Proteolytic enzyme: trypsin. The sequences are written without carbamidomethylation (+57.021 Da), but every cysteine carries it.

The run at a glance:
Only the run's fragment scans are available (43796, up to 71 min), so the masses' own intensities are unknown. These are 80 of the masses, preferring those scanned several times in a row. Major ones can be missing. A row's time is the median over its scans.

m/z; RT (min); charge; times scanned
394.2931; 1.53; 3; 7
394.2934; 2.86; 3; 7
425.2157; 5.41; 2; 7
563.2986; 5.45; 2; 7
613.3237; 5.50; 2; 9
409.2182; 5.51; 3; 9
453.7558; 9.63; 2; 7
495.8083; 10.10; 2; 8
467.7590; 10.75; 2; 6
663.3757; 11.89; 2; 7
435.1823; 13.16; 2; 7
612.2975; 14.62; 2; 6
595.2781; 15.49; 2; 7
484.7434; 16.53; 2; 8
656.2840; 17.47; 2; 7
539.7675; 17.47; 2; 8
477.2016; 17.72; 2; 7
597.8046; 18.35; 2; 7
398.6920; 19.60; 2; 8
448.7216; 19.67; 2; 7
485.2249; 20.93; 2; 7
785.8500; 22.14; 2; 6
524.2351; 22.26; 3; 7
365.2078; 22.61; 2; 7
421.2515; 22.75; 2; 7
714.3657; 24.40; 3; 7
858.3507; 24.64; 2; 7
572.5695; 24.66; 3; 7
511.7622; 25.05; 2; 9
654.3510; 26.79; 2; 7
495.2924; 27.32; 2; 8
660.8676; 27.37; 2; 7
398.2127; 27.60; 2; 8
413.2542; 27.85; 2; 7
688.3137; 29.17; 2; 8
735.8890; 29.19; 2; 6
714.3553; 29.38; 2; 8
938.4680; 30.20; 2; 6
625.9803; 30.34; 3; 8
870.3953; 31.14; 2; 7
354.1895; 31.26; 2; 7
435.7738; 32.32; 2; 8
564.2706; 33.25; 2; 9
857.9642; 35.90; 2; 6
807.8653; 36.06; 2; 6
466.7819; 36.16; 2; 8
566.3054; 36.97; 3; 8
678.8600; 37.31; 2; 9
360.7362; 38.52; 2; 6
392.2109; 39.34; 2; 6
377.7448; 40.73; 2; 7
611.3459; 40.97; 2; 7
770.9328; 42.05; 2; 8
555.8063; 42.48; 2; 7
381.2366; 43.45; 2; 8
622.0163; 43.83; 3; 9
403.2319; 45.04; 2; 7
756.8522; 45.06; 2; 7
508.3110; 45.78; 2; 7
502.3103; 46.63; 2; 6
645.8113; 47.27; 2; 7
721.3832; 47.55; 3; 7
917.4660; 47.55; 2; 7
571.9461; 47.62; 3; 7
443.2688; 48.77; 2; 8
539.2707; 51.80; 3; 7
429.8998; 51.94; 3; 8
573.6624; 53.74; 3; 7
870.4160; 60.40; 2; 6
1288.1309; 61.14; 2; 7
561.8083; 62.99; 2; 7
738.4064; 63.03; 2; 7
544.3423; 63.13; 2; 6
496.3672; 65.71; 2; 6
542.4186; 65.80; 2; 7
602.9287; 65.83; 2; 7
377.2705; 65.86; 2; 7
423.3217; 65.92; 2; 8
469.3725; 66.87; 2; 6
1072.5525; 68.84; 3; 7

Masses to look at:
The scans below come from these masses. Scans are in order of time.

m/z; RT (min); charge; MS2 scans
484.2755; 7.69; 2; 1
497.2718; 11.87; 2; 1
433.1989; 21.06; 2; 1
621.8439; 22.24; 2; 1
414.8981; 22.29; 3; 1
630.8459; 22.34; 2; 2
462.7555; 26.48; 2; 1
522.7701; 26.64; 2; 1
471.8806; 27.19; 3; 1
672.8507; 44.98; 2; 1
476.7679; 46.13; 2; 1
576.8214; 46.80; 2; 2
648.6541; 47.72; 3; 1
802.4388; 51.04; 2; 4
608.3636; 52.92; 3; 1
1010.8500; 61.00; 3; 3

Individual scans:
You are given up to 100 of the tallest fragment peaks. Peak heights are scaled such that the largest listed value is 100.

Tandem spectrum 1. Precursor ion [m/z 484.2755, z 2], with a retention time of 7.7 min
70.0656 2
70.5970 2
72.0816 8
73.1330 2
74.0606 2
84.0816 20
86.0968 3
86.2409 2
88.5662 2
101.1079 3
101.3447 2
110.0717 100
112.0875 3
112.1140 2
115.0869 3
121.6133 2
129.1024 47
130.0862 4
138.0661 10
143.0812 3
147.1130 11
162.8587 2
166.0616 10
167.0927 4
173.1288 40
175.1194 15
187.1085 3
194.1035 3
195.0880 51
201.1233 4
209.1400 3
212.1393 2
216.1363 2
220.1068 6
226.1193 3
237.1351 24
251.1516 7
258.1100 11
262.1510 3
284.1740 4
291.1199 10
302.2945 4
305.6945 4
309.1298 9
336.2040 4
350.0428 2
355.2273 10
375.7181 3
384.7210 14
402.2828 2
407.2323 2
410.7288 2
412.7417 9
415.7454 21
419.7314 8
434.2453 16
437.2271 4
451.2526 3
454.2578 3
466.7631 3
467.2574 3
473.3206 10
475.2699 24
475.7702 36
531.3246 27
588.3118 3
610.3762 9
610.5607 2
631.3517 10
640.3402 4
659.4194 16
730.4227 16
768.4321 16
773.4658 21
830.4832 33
Putative peptide: HGNKGVISR
Est. probability: 0.99
Other candidates: none
Interpreted peaks: {"immonium V": 72.0816, "immonium K-NH3": 84.0816, "immonium L/I": 86.0968, "immonium K": 101.1079, "immonium H": 110.0717, "immonium R-NH3": 112.0875, "a2": 167.0927, "internal IS-CO": 173.1288, "y1": 175.1194, "b2": 195.0880, "internal IS": 201.1233, "y2": 262.1510, "b3-H2O": 291.1199, "b3": 309.1298, "y8-NH3^2": 407.2323, "y8^2": 415.7454, "b4": 437.2271, "p-H2O^2": 475.2699, "y5": 531.3246, "y6": 659.4194, "y7": 773.4658, "y8": 830.4832}

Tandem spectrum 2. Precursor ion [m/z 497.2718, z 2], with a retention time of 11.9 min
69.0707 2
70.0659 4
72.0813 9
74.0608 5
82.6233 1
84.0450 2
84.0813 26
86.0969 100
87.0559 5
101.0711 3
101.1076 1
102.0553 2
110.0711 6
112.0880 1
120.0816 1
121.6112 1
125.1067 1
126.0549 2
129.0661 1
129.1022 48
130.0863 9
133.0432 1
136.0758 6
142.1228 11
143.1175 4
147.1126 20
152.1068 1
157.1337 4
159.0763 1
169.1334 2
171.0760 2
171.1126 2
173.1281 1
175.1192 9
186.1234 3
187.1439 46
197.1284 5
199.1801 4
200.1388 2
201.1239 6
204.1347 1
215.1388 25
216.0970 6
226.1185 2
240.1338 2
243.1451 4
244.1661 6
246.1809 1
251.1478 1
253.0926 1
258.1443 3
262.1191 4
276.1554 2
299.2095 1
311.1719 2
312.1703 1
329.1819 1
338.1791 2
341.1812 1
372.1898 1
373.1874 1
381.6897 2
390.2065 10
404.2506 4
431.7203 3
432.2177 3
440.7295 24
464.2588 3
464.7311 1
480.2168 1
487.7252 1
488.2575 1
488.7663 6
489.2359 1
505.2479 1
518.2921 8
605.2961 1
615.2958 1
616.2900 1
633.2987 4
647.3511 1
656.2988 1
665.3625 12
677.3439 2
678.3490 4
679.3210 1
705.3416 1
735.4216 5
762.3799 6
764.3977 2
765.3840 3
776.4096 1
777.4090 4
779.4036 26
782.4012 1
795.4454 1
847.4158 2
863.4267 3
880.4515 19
Putative peptide: ITNFNKEK
Est. probability: 0.99
Other candidates: none
Interpreted peaks: {"immonium T": 74.0608, "immonium E-H2O": 84.0450, "immonium K-NH3": 84.0813, "immonium L/I": 86.0969, "immonium N": 87.0559, "immonium K": 101.1076, "immonium E": 102.0553, "immonium F": 120.0816, "y1-H2O": 129.1022, "y1-NH3": 130.0863, "y1": 147.1126, "a2": 187.1439, "b2-H2O": 197.1284, "b2": 215.1388, "internal TN": 216.0970, "internal NK": 243.1451, "y2-H2O": 258.1443, "internal NF": 262.1191, "y2": 276.1554, "b3-H2O": 311.1719, "b3": 329.1819, "internal NKE": 372.1898, "y6-NH3^2": 381.6897, "y6^2": 390.2065, "y3": 404.2506, "y7-H2O^2": 431.7203, "y7-NH3^2": 432.2177, "y7^2": 440.7295, "y4": 518.2921, "y5-H2O": 647.3511, "y5": 665.3625, "y6-NH3": 762.3799, "y6": 779.4036, "y7-NH3": 863.4267, "y7": 880.4515}

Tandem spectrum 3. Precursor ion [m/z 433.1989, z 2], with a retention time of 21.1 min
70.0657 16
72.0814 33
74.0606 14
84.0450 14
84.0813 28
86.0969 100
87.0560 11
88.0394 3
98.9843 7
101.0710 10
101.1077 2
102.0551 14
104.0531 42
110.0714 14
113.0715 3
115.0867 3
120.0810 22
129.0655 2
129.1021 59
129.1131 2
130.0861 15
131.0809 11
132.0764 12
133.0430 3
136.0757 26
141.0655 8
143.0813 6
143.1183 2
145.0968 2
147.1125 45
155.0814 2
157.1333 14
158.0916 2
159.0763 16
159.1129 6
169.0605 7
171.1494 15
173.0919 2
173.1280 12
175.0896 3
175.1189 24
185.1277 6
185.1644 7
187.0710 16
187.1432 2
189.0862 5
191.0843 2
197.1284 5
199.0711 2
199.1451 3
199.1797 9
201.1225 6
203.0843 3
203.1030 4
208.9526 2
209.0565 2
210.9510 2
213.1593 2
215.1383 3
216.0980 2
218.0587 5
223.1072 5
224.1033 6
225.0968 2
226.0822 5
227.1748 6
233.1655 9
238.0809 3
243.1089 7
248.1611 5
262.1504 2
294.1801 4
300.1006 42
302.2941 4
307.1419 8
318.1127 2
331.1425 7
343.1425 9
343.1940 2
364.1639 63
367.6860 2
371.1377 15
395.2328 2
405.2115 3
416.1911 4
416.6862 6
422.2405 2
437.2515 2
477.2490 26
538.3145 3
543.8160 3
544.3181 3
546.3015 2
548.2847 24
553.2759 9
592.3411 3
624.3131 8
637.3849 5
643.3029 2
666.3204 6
Putative peptide: none found

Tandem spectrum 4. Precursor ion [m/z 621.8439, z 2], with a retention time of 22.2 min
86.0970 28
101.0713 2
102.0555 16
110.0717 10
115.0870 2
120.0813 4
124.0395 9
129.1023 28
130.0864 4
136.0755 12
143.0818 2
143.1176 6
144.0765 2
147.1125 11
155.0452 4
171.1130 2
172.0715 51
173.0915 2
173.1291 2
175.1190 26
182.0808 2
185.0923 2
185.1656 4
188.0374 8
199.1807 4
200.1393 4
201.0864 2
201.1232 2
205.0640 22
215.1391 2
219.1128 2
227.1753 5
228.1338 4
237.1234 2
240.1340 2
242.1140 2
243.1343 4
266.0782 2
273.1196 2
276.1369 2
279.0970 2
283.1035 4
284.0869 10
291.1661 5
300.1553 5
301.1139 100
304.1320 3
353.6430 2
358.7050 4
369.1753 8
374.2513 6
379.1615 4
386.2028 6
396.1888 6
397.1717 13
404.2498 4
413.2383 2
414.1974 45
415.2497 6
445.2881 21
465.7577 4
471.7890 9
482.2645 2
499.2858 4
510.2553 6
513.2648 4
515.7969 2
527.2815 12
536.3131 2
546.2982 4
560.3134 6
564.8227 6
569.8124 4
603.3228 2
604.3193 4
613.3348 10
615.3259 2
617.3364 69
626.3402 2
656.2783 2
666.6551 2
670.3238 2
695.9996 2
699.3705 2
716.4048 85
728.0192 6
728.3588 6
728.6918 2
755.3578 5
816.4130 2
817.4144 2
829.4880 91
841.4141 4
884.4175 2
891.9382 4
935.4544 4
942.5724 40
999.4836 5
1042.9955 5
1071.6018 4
Putative peptide: NGEIIVGDAAKR
Est. probability: 0.99
Other candidates: none
Interpreted peaks: {"immonium L/I": 86.0970, "immonium E": 102.0555, "internal AA-CO": 115.0870, "internal AA": 143.0818, "a2": 144.0765, "b2-NH3": 155.0452, "b2": 172.0715, "y1": 175.1190, "internal II-CO": 199.1807, "internal AK": 200.1393, "internal EI-CO": 215.1391, "internal II": 227.1753, "internal EI": 243.1343, "a3": 273.1196, "b3-H2O": 283.1035, "b3-NH3": 284.0869, "internal GEI": 300.1553, "b3": 301.1139, "y7^2": 358.7050, "y3": 374.2513, "a4": 386.2028, "b4-H2O": 396.1888, "b4-NH3": 397.1717, "internal GEII": 413.2383, "b4": 414.1974, "y8^2": 415.2497, "y4": 445.2881, "y9^2": 471.7890, "a5": 499.2858, "b5-NH3": 510.2553, "b5": 527.2815, "y10^2": 536.3131, "y5": 560.3134, "y11^2": 564.8227, "p-NH3^2": 613.3348, "y6": 617.3364, "y7": 716.4048, "y8": 829.4880, "y9": 942.5724}

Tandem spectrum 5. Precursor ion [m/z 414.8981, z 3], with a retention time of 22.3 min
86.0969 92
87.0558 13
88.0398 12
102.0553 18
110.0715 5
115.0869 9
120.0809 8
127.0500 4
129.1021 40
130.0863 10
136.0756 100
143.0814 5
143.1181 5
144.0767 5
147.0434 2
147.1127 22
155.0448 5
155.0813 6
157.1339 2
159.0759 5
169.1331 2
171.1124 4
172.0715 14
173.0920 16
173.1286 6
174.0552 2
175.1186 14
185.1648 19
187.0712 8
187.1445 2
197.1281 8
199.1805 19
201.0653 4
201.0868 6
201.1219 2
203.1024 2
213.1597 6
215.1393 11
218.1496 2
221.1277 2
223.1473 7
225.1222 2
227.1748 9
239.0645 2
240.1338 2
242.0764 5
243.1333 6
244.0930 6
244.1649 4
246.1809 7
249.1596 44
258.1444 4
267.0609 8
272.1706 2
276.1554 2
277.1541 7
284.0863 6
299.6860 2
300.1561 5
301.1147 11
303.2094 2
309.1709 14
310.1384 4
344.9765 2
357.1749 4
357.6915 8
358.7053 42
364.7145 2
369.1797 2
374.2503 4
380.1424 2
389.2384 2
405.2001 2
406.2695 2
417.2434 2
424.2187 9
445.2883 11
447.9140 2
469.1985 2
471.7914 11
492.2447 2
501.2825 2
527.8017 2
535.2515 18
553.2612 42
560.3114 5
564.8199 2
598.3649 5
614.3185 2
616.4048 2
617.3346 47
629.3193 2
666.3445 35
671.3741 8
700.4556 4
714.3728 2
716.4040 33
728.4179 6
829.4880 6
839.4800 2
The same neutral mass as scan 4, in a different charge state and at about the same time. The peaks in common include that scan's y4, y5, y6, y7, y7^2, y8, y9^2 and y11^2.
Putative peptide: NGEIIVGDAAKR
Est. probability: 0.99
Other candidates: none
Interpreted peaks: {"immonium L/I": 86.0969, "a1": 87.0558, "immonium D": 88.0398, "immonium E": 102.0553, "a2": 144.0767, "b2-NH3": 155.0448, "b2": 172.0715, "y1": 175.1186, "y4^2": 223.1473, "internal GDA": 244.0930, "b3-NH3": 284.0863, "internal GEI": 300.1561, "b3": 301.1147, "y2": 303.2094, "y6^2": 309.1709, "y7^2": 358.7053, "y3": 374.2503, "y4": 445.2883, "y9^2": 471.7914, "y10-NH3^2": 527.8017, "y5": 560.3114, "y11^2": 564.8199, "y6": 617.3346, "b7-NH3": 666.3445, "y7": 716.4040, "y8": 829.4880}

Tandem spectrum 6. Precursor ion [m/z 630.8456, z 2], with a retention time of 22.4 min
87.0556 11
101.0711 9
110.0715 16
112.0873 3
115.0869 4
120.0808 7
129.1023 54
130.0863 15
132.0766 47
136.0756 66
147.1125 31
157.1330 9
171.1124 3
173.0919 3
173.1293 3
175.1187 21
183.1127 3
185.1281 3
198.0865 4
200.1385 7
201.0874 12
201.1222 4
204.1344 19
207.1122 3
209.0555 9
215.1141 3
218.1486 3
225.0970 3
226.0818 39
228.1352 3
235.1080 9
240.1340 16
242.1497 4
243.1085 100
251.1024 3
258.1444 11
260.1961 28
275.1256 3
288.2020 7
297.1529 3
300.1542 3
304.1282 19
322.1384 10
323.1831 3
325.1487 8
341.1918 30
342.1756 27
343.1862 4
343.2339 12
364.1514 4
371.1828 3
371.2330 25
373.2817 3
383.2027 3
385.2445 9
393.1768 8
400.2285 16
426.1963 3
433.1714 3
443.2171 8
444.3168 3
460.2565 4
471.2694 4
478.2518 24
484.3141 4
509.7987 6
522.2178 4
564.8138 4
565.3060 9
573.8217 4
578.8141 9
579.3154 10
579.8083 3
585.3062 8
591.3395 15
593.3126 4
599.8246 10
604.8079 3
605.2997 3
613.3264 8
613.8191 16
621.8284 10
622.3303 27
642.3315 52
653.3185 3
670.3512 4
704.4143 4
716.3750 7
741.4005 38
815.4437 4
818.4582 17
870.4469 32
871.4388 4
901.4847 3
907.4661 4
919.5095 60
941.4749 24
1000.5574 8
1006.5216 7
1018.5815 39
Putative peptide: NQVTNLLHHGK
Est. probability: 0.99
Other candidates: none
Interpreted peaks: {"a1": 87.0556, "immonium Q": 101.0711, "immonium H": 110.0715, "y1-H2O": 129.1023, "y1-NH3": 130.0863, "y1": 147.1125, "internal VT-CO": 173.1293, "internal VT-H2O": 183.1127, "internal QV-CO": 200.1385, "internal VT": 201.1222, "y2": 204.1344, "a2": 215.1141, "b2-H2O": 225.0970, "b2-NH3": 226.0818, "internal QV": 228.1352, "b2": 243.1085, "internal HH": 275.1256, "y3-H2O": 323.1831, "b3-NH3": 325.1487, "y3": 341.1918, "b3": 342.1756, "b4-NH3": 426.1963, "b4": 443.2171, "y8^2": 460.2565, "y4": 478.2518, "y9^2": 509.7987, "y10-H2O^2": 564.8138, "y10-NH3^2": 565.3060, "y10^2": 573.8217, "y5": 591.3395, "p-H2O^2": 621.8284, "p-NH3^2": 622.3303, "b6-NH3": 653.3185, "b6": 670.3512, "y6": 704.4143, "y7": 818.4582, "y8-H2O": 901.4847, "y8": 919.5095, "y9-H2O": 1000.5574, "y9": 1018.5815}

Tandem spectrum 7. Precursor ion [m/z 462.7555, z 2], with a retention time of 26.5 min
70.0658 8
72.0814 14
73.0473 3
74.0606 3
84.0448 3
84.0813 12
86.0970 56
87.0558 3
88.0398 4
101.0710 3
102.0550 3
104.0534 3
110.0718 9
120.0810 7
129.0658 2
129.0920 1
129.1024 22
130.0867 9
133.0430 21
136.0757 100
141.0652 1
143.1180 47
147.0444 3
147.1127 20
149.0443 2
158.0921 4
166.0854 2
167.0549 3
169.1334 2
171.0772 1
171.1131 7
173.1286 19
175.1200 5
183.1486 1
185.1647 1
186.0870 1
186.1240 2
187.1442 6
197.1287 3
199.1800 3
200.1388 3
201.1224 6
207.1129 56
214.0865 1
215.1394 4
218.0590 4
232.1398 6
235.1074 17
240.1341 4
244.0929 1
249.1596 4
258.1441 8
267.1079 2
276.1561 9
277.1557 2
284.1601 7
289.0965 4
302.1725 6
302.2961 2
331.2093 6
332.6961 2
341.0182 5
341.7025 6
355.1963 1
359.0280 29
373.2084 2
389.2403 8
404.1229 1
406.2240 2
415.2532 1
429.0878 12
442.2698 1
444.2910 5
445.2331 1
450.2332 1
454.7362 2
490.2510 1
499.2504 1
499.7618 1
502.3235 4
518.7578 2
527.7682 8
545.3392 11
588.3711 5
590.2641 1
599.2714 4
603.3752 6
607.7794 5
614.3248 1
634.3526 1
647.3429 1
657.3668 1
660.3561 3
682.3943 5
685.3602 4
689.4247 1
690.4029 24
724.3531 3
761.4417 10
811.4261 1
Putative peptide: YASTLIEK
Est. probability: 0.99
Other candidates: none
Interpreted peaks: {"immonium T": 74.0606, "immonium E-H2O": 84.0448, "immonium K-NH3": 84.0813, "immonium L/I": 86.0970, "immonium E": 102.0550, "y1-H2O": 129.1024, "y1-NH3": 130.0867, "immonium Y": 136.0757, "y1": 147.1127, "internal TL-CO": 187.1442, "internal TL-H2O": 197.1287, "a2": 207.1129, "internal TL": 215.1394, "b2": 235.1074, "y2-H2O": 258.1441, "y2": 276.1561, "internal STL-H2O": 284.1601, "internal STL": 302.1725, "internal ASTL": 373.2084, "y3": 389.2403, "internal STLI": 415.2532, "y4": 502.3235, "y5": 603.3752, "y6": 690.4029, "y7": 761.4417}

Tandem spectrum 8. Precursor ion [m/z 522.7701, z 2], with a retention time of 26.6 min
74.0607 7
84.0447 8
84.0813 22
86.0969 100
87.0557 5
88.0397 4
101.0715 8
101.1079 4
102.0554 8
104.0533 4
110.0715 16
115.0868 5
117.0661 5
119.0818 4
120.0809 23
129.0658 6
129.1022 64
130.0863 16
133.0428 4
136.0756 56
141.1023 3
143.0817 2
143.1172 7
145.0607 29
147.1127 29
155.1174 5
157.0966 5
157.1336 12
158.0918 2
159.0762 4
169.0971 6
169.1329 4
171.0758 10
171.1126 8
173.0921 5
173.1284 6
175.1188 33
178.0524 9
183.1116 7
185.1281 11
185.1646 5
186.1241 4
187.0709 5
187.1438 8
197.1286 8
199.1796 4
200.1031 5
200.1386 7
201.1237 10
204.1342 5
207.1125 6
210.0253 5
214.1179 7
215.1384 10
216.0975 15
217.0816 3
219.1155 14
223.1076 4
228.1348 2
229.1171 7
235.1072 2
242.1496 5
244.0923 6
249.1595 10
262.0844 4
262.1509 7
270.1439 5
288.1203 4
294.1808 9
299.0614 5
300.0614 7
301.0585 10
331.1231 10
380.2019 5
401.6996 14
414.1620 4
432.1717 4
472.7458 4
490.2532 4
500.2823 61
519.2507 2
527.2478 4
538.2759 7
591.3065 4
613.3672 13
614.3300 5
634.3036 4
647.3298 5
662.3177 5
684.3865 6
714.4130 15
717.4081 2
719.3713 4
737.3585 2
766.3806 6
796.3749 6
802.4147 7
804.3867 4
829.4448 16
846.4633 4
Putative peptide: SGADTLPVER
Est. probability: 0.99
Other candidates: none
Interpreted peaks: {"immonium T": 74.0607, "immonium E-H2O": 84.0447, "immonium L/I": 86.0969, "immonium D": 88.0397, "immonium E": 102.0554, "a2": 117.0661, "b2": 145.0607, "y1-NH3": 158.0918, "y1": 175.1188, "b3": 216.0975, "internal GAD": 244.0923, "internal ADT": 288.1203, "b4": 331.1231, "b5-H2O": 414.1620, "b5": 432.1717, "y4": 500.2823, "b6-H2O": 527.2478, "y5": 613.3672, "y6": 714.4130, "y7": 829.4448}

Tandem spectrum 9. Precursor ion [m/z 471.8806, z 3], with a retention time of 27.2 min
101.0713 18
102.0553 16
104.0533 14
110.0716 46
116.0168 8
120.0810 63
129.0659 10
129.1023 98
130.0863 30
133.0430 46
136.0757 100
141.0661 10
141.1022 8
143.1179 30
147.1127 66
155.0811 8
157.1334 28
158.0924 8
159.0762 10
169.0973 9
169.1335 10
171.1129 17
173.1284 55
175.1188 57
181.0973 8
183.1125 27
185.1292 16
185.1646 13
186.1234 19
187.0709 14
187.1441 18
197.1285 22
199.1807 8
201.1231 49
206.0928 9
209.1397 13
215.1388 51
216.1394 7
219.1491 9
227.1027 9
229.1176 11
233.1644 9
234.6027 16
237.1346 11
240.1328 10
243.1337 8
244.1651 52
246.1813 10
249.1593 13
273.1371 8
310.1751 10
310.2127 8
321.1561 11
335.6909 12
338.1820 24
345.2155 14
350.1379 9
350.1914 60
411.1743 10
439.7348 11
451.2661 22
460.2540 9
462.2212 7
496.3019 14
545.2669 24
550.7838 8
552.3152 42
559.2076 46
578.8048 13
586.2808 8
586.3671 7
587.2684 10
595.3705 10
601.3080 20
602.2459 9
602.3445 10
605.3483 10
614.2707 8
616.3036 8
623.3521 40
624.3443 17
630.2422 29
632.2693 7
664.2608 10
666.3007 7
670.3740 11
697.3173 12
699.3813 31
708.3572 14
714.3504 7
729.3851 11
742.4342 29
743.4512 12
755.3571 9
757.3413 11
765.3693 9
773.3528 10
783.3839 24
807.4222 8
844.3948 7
Putative peptide: HGFCGACATIYR with an M+1 precursor
Est. probability: 0.99
Other candidates: none
Interpreted peaks: {"immonium H": 110.0716, "immonium F": 120.0810, "immonium C(cam)": 133.0430, "immonium Y": 136.0757, "y1-NH3": 158.0924, "y1": 175.1188, "y2-NH3": 321.1561, "y2": 338.1820, "y3": 451.2661, "y4": 552.3152, "b5": 559.2076, "a6": 602.2459, "y5": 623.3521, "b6": 630.2422, "y6-H2O": 765.3693, "y6": 783.3839}

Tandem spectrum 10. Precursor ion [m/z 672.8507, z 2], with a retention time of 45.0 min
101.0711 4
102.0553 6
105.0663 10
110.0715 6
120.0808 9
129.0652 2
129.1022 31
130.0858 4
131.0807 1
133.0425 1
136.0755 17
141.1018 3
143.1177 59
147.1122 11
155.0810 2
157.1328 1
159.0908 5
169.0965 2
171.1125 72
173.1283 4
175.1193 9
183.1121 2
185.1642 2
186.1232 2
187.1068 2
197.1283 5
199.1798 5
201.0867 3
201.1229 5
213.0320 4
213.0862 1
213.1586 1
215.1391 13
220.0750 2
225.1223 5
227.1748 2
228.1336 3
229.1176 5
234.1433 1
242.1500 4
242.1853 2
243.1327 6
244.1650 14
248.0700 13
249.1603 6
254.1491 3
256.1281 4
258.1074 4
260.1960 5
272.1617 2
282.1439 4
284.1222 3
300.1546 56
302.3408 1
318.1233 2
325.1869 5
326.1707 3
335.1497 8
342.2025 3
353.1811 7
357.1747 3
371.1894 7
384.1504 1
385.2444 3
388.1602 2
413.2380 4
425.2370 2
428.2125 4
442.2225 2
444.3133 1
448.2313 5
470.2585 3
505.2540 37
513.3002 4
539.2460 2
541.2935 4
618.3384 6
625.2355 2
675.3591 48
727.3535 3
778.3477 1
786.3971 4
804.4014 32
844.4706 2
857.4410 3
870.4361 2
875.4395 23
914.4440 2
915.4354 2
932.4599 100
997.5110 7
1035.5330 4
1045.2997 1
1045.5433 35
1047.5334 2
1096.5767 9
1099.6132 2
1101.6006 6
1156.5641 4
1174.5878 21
Putative peptide: AVELGAEGIGLCR
Est. probability: 0.99
Other candidates: none
Interpreted peaks: {"internal GA-CO": 101.0711, "immonium E": 102.0553, "internal GA": 129.0652, "immonium C(cam)": 133.0425, "a2": 143.1177, "b2": 171.1125, "y1": 175.1193, "internal AE": 201.0867, "internal VE-CO": 201.1229, "internal EL-CO": 215.1391, "internal EL-H2O": 225.1223, "internal GIG": 228.1336, "internal VE": 229.1176, "internal LGA": 242.1500, "internal EL": 243.1327, "internal GAE": 258.1074, "a3": 272.1617, "b3-H2O": 282.1439, "b3": 300.1546, "y2-NH3": 318.1233, "y2": 335.1497, "internal VEL": 342.2025, "internal EGIG": 357.1747, "internal ELGA": 371.1894, "a4": 385.2444, "b4": 413.2380, "y3": 448.2313, "b5": 470.2585, "y4": 505.2540, "a6": 513.3002, "b6": 541.2935, "y5": 618.3384, "y6": 675.3591, "b8": 727.3535, "y7-H2O": 786.3971, "y7": 804.4014, "y8": 875.4395, "y9-H2O": 914.4440, "y9-NH3": 915.4354, "y9": 932.4599, "y10": 1045.5433, "y11": 1174.5878}

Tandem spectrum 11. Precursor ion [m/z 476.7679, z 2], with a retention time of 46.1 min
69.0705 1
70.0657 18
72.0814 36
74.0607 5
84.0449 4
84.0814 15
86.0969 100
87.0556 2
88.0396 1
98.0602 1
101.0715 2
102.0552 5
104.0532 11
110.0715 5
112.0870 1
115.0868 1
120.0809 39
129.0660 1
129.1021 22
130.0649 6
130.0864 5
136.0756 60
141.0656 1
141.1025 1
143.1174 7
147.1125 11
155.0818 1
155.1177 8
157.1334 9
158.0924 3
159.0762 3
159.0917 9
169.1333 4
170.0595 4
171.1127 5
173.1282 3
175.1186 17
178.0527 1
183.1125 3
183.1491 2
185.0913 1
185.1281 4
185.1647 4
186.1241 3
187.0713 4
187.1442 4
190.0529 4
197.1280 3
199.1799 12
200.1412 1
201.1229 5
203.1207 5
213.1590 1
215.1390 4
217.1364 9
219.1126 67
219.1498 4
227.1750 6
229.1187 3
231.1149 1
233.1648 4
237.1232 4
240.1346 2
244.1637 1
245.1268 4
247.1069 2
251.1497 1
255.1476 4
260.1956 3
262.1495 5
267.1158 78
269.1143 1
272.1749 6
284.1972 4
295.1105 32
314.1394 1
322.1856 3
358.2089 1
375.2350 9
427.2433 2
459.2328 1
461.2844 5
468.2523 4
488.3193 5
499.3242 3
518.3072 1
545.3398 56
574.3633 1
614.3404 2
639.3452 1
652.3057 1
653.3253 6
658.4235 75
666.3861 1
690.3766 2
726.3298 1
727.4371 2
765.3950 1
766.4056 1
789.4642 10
Putative peptide: YMIGLISR
Est. probability: 0.99
Other candidates: none
Interpreted peaks: {"immonium L/I": 86.0969, "immonium M": 104.0532, "immonium R-NH3": 112.0870, "immonium Y": 136.0756, "internal IG-CO": 143.1174, "y1-NH3": 158.0924, "internal IG": 171.1127, "internal IS-CO": 173.1282, "y1": 175.1186, "internal IS-H2O": 183.1125, "internal LI-CO": 199.1799, "internal IS": 201.1229, "internal LI": 227.1750, "y2-NH3": 245.1268, "y2": 262.1495, "a2": 267.1158, "internal IGL": 284.1972, "b2": 295.1105, "y3-NH3": 358.2089, "y3": 375.2350, "p-NH3^2": 468.2523, "y4": 488.3193, "y5": 545.3398, "y6": 658.4235, "y7": 789.4642}

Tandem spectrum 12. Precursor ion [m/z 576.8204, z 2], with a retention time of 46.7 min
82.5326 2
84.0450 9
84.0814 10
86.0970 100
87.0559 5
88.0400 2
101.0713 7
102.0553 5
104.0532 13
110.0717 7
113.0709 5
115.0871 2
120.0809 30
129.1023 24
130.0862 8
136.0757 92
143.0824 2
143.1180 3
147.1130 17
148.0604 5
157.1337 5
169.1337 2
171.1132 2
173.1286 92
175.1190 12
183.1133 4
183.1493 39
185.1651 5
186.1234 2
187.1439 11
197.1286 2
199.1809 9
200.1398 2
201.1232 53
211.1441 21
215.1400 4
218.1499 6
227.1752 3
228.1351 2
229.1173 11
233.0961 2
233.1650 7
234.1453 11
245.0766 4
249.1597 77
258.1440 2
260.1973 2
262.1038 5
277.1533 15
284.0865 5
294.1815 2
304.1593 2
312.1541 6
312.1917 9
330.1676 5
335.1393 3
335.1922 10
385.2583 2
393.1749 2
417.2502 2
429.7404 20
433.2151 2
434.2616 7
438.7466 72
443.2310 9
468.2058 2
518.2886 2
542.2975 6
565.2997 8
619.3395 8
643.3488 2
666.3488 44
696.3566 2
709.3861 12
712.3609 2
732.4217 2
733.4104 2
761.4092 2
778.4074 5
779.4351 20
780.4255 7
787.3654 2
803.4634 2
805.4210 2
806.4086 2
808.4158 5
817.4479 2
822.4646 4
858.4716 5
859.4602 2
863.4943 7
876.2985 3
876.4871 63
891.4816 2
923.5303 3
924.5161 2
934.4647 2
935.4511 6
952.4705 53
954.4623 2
Putative peptide: LYPLTMVTSK
Est. probability: 0.99
Other candidates: none
Interpreted peaks: {"immonium K-NH3": 84.0814, "immonium L/I": 86.0970, "immonium M": 104.0532, "y1-H2O": 129.1023, "y1-NH3": 130.0862, "immonium Y": 136.0757, "y1": 147.1130, "internal VT-CO": 173.1286, "internal VT-H2O": 183.1133, "internal PL-CO": 183.1493, "internal LT-CO": 187.1439, "internal LT-H2O": 197.1286, "internal VT": 201.1232, "internal PL": 211.1441, "internal LT": 215.1400, "internal TM": 233.0961, "y2": 234.1453, "a2": 249.1597, "b2": 277.1533, "internal PLT-H2O": 294.1815, "internal PLT": 312.1917, "y3": 335.1922, "y8-H2O^2": 429.7404, "internal TMVT": 433.2151, "y4": 434.2616, "y8^2": 438.7466, "internal PLTM": 443.2310, "internal PLTMV": 542.2975, "y5": 565.2997, "internal PLTMVT": 643.3488, "y6": 666.3488, "y7": 779.4351, "y8-H2O": 858.4716, "y8-NH3": 859.4602, "y8": 876.4871}

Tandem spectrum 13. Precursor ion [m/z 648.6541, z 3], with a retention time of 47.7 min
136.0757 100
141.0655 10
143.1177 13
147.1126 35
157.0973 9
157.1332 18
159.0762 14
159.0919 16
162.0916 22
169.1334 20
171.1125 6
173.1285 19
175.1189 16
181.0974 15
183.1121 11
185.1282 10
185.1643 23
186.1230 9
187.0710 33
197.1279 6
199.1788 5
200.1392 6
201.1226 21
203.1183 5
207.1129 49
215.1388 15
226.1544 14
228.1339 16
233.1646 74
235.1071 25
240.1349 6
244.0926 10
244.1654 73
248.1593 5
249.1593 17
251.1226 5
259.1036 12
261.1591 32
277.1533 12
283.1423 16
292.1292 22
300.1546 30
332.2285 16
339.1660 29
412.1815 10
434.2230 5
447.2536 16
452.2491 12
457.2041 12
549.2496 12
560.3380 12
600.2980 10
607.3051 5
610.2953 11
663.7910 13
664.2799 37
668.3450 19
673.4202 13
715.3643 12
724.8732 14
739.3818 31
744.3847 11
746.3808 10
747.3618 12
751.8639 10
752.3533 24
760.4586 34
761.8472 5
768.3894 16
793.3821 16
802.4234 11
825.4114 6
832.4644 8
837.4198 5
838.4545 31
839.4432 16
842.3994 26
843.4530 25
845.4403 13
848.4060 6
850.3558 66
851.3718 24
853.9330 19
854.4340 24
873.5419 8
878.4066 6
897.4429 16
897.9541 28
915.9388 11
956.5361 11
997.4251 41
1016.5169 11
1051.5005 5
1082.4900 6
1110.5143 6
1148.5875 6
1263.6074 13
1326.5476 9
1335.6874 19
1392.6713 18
Putative peptide: IFYQEDCN[Deamidated]LSLLDGKK
Est. probability: 0.95
Other candidates: none
Interpreted peaks: {"immonium Y": 136.0757, "y1": 147.1126, "a2": 233.1646, "b2": 261.1591, "y3": 332.2285, "y4": 447.2536, "y5": 560.3380, "y6": 673.4202, "y13-H2O^2": 751.8639, "y13-NH3^2": 752.3533, "y7": 760.4586, "y14^2": 842.3994, "y8": 873.5419, "y15^2": 915.9388, "y10": 1148.5875, "y11": 1263.6074, "y12": 1392.6713}

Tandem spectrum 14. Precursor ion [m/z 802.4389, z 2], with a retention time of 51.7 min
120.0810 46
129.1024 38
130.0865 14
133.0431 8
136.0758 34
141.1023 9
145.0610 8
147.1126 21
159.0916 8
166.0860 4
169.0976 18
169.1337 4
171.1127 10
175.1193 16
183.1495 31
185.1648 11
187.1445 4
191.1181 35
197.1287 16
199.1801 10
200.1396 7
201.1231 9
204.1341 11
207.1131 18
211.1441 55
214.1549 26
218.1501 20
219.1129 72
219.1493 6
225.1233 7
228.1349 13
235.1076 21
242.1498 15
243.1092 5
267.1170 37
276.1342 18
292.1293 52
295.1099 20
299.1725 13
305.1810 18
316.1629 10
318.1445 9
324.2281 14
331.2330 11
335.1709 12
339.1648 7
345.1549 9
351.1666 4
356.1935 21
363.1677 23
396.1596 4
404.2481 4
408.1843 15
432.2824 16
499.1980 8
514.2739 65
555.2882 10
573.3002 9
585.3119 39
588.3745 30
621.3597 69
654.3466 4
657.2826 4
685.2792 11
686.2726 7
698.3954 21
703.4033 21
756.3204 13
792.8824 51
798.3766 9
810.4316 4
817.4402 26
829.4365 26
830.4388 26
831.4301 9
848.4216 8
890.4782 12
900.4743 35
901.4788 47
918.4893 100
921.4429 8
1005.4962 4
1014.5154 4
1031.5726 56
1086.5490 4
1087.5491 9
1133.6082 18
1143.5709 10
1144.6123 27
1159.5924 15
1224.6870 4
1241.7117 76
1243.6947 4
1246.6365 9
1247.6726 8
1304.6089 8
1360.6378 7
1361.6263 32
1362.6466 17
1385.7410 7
Putative peptide: no peptide assigned

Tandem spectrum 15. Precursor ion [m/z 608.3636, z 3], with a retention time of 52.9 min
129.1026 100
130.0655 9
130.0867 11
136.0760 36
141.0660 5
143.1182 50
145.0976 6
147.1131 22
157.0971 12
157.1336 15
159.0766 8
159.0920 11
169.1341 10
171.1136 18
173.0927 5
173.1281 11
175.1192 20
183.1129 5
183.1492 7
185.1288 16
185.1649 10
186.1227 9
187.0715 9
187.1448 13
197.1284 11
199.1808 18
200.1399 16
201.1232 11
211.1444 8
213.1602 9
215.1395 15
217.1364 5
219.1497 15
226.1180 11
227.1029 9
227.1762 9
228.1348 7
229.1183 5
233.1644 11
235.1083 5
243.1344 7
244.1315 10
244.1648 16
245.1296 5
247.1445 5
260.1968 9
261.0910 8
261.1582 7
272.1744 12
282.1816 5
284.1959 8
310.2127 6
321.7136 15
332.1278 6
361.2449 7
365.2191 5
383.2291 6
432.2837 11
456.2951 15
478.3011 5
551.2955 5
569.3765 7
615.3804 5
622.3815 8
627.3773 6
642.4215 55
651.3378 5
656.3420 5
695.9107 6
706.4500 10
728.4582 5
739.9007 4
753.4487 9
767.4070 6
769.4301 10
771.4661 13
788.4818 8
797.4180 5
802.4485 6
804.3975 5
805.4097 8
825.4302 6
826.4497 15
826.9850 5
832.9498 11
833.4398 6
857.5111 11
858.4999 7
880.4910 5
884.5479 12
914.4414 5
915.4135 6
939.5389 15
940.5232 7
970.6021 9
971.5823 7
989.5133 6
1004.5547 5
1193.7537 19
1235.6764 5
Putative peptide: GIMEAKPVLLEPIATLK
Est. probability: 0.99
Other candidates: none
Interpreted peaks: {"y1-H2O": 129.1026, "y1-NH3": 130.0867, "a2": 143.1182, "y1": 147.1131, "b2": 171.1136, "y2": 260.1968, "internal PIA": 282.1816, "internal PVL": 310.2127, "y6^2": 321.7136, "internal MEA": 332.1278, "y3": 361.2449, "internal PIAT": 383.2291, "y4": 432.2837, "y6": 642.4215, "y7-H2O": 753.4487, "y7": 771.4661, "b8": 826.4497, "y15^2": 826.9850, "y8": 884.5479, "b9": 939.5389, "y11": 1193.7537}

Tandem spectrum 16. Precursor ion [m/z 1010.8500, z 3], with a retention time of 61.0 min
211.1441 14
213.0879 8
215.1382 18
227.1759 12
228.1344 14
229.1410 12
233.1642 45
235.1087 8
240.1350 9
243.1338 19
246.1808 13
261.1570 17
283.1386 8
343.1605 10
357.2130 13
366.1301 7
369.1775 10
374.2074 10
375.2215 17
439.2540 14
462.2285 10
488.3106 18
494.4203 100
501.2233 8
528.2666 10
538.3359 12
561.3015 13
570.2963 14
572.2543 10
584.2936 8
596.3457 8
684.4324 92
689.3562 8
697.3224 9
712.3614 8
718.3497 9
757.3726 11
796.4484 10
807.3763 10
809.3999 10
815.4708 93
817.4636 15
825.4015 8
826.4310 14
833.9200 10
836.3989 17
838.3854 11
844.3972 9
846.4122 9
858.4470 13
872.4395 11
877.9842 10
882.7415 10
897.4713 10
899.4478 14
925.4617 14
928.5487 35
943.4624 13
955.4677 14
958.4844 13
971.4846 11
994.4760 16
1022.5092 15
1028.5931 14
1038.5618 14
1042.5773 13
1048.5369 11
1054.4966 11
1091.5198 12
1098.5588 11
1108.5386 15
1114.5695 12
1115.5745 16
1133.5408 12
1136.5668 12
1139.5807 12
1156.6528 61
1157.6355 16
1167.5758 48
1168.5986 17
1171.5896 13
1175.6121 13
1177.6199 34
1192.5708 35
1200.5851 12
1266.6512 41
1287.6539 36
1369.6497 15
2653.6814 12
Putative peptide: VEEKAGKP[Oxidation]AIEVFEEAMNNIMPVLEVK
Est. probability: 0.30
Other candidates: something unlisted (0.70)
Interpreted peaks: {"y2": 246.1808, "y3-H2O": 357.2130, "y3": 375.2215, "internal PVLE": 439.2540, "y4": 488.3106, "y6": 684.4324, "y7": 815.4708, "b16^2": 872.4395, "y8": 928.5487, "y9": 1042.5773, "b20^2": 1108.5386, "y20-NH3^2": 1136.5668, "y10": 1156.6528, "b11": 1168.5986}

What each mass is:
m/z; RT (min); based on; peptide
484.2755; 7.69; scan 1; HGNKGVISR
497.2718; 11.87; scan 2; ITNFNKEK
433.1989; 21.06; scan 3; unknown
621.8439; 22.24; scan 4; NGEIIVGDAAKR
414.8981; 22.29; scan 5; NGEIIVGDAAKR
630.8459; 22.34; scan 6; NQVTNLLHHGK
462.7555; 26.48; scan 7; YASTLIEK
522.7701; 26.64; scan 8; SGADTLPVER
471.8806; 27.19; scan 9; HGFCGACATIYR with an M+1 precursor
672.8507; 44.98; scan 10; AVELGAEGIGLCR
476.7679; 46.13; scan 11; YMIGLISR
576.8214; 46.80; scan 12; LYPLTMVTSK
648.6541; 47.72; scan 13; IFYQEDCN[Deamidated]LSLLDGKK
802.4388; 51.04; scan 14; unknown
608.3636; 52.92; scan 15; GIMEAKPVLLEPIATLK
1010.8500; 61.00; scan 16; VEEKAGKP[Oxidation]AIEVFEEAMNNIMPVLEVK (only a guess)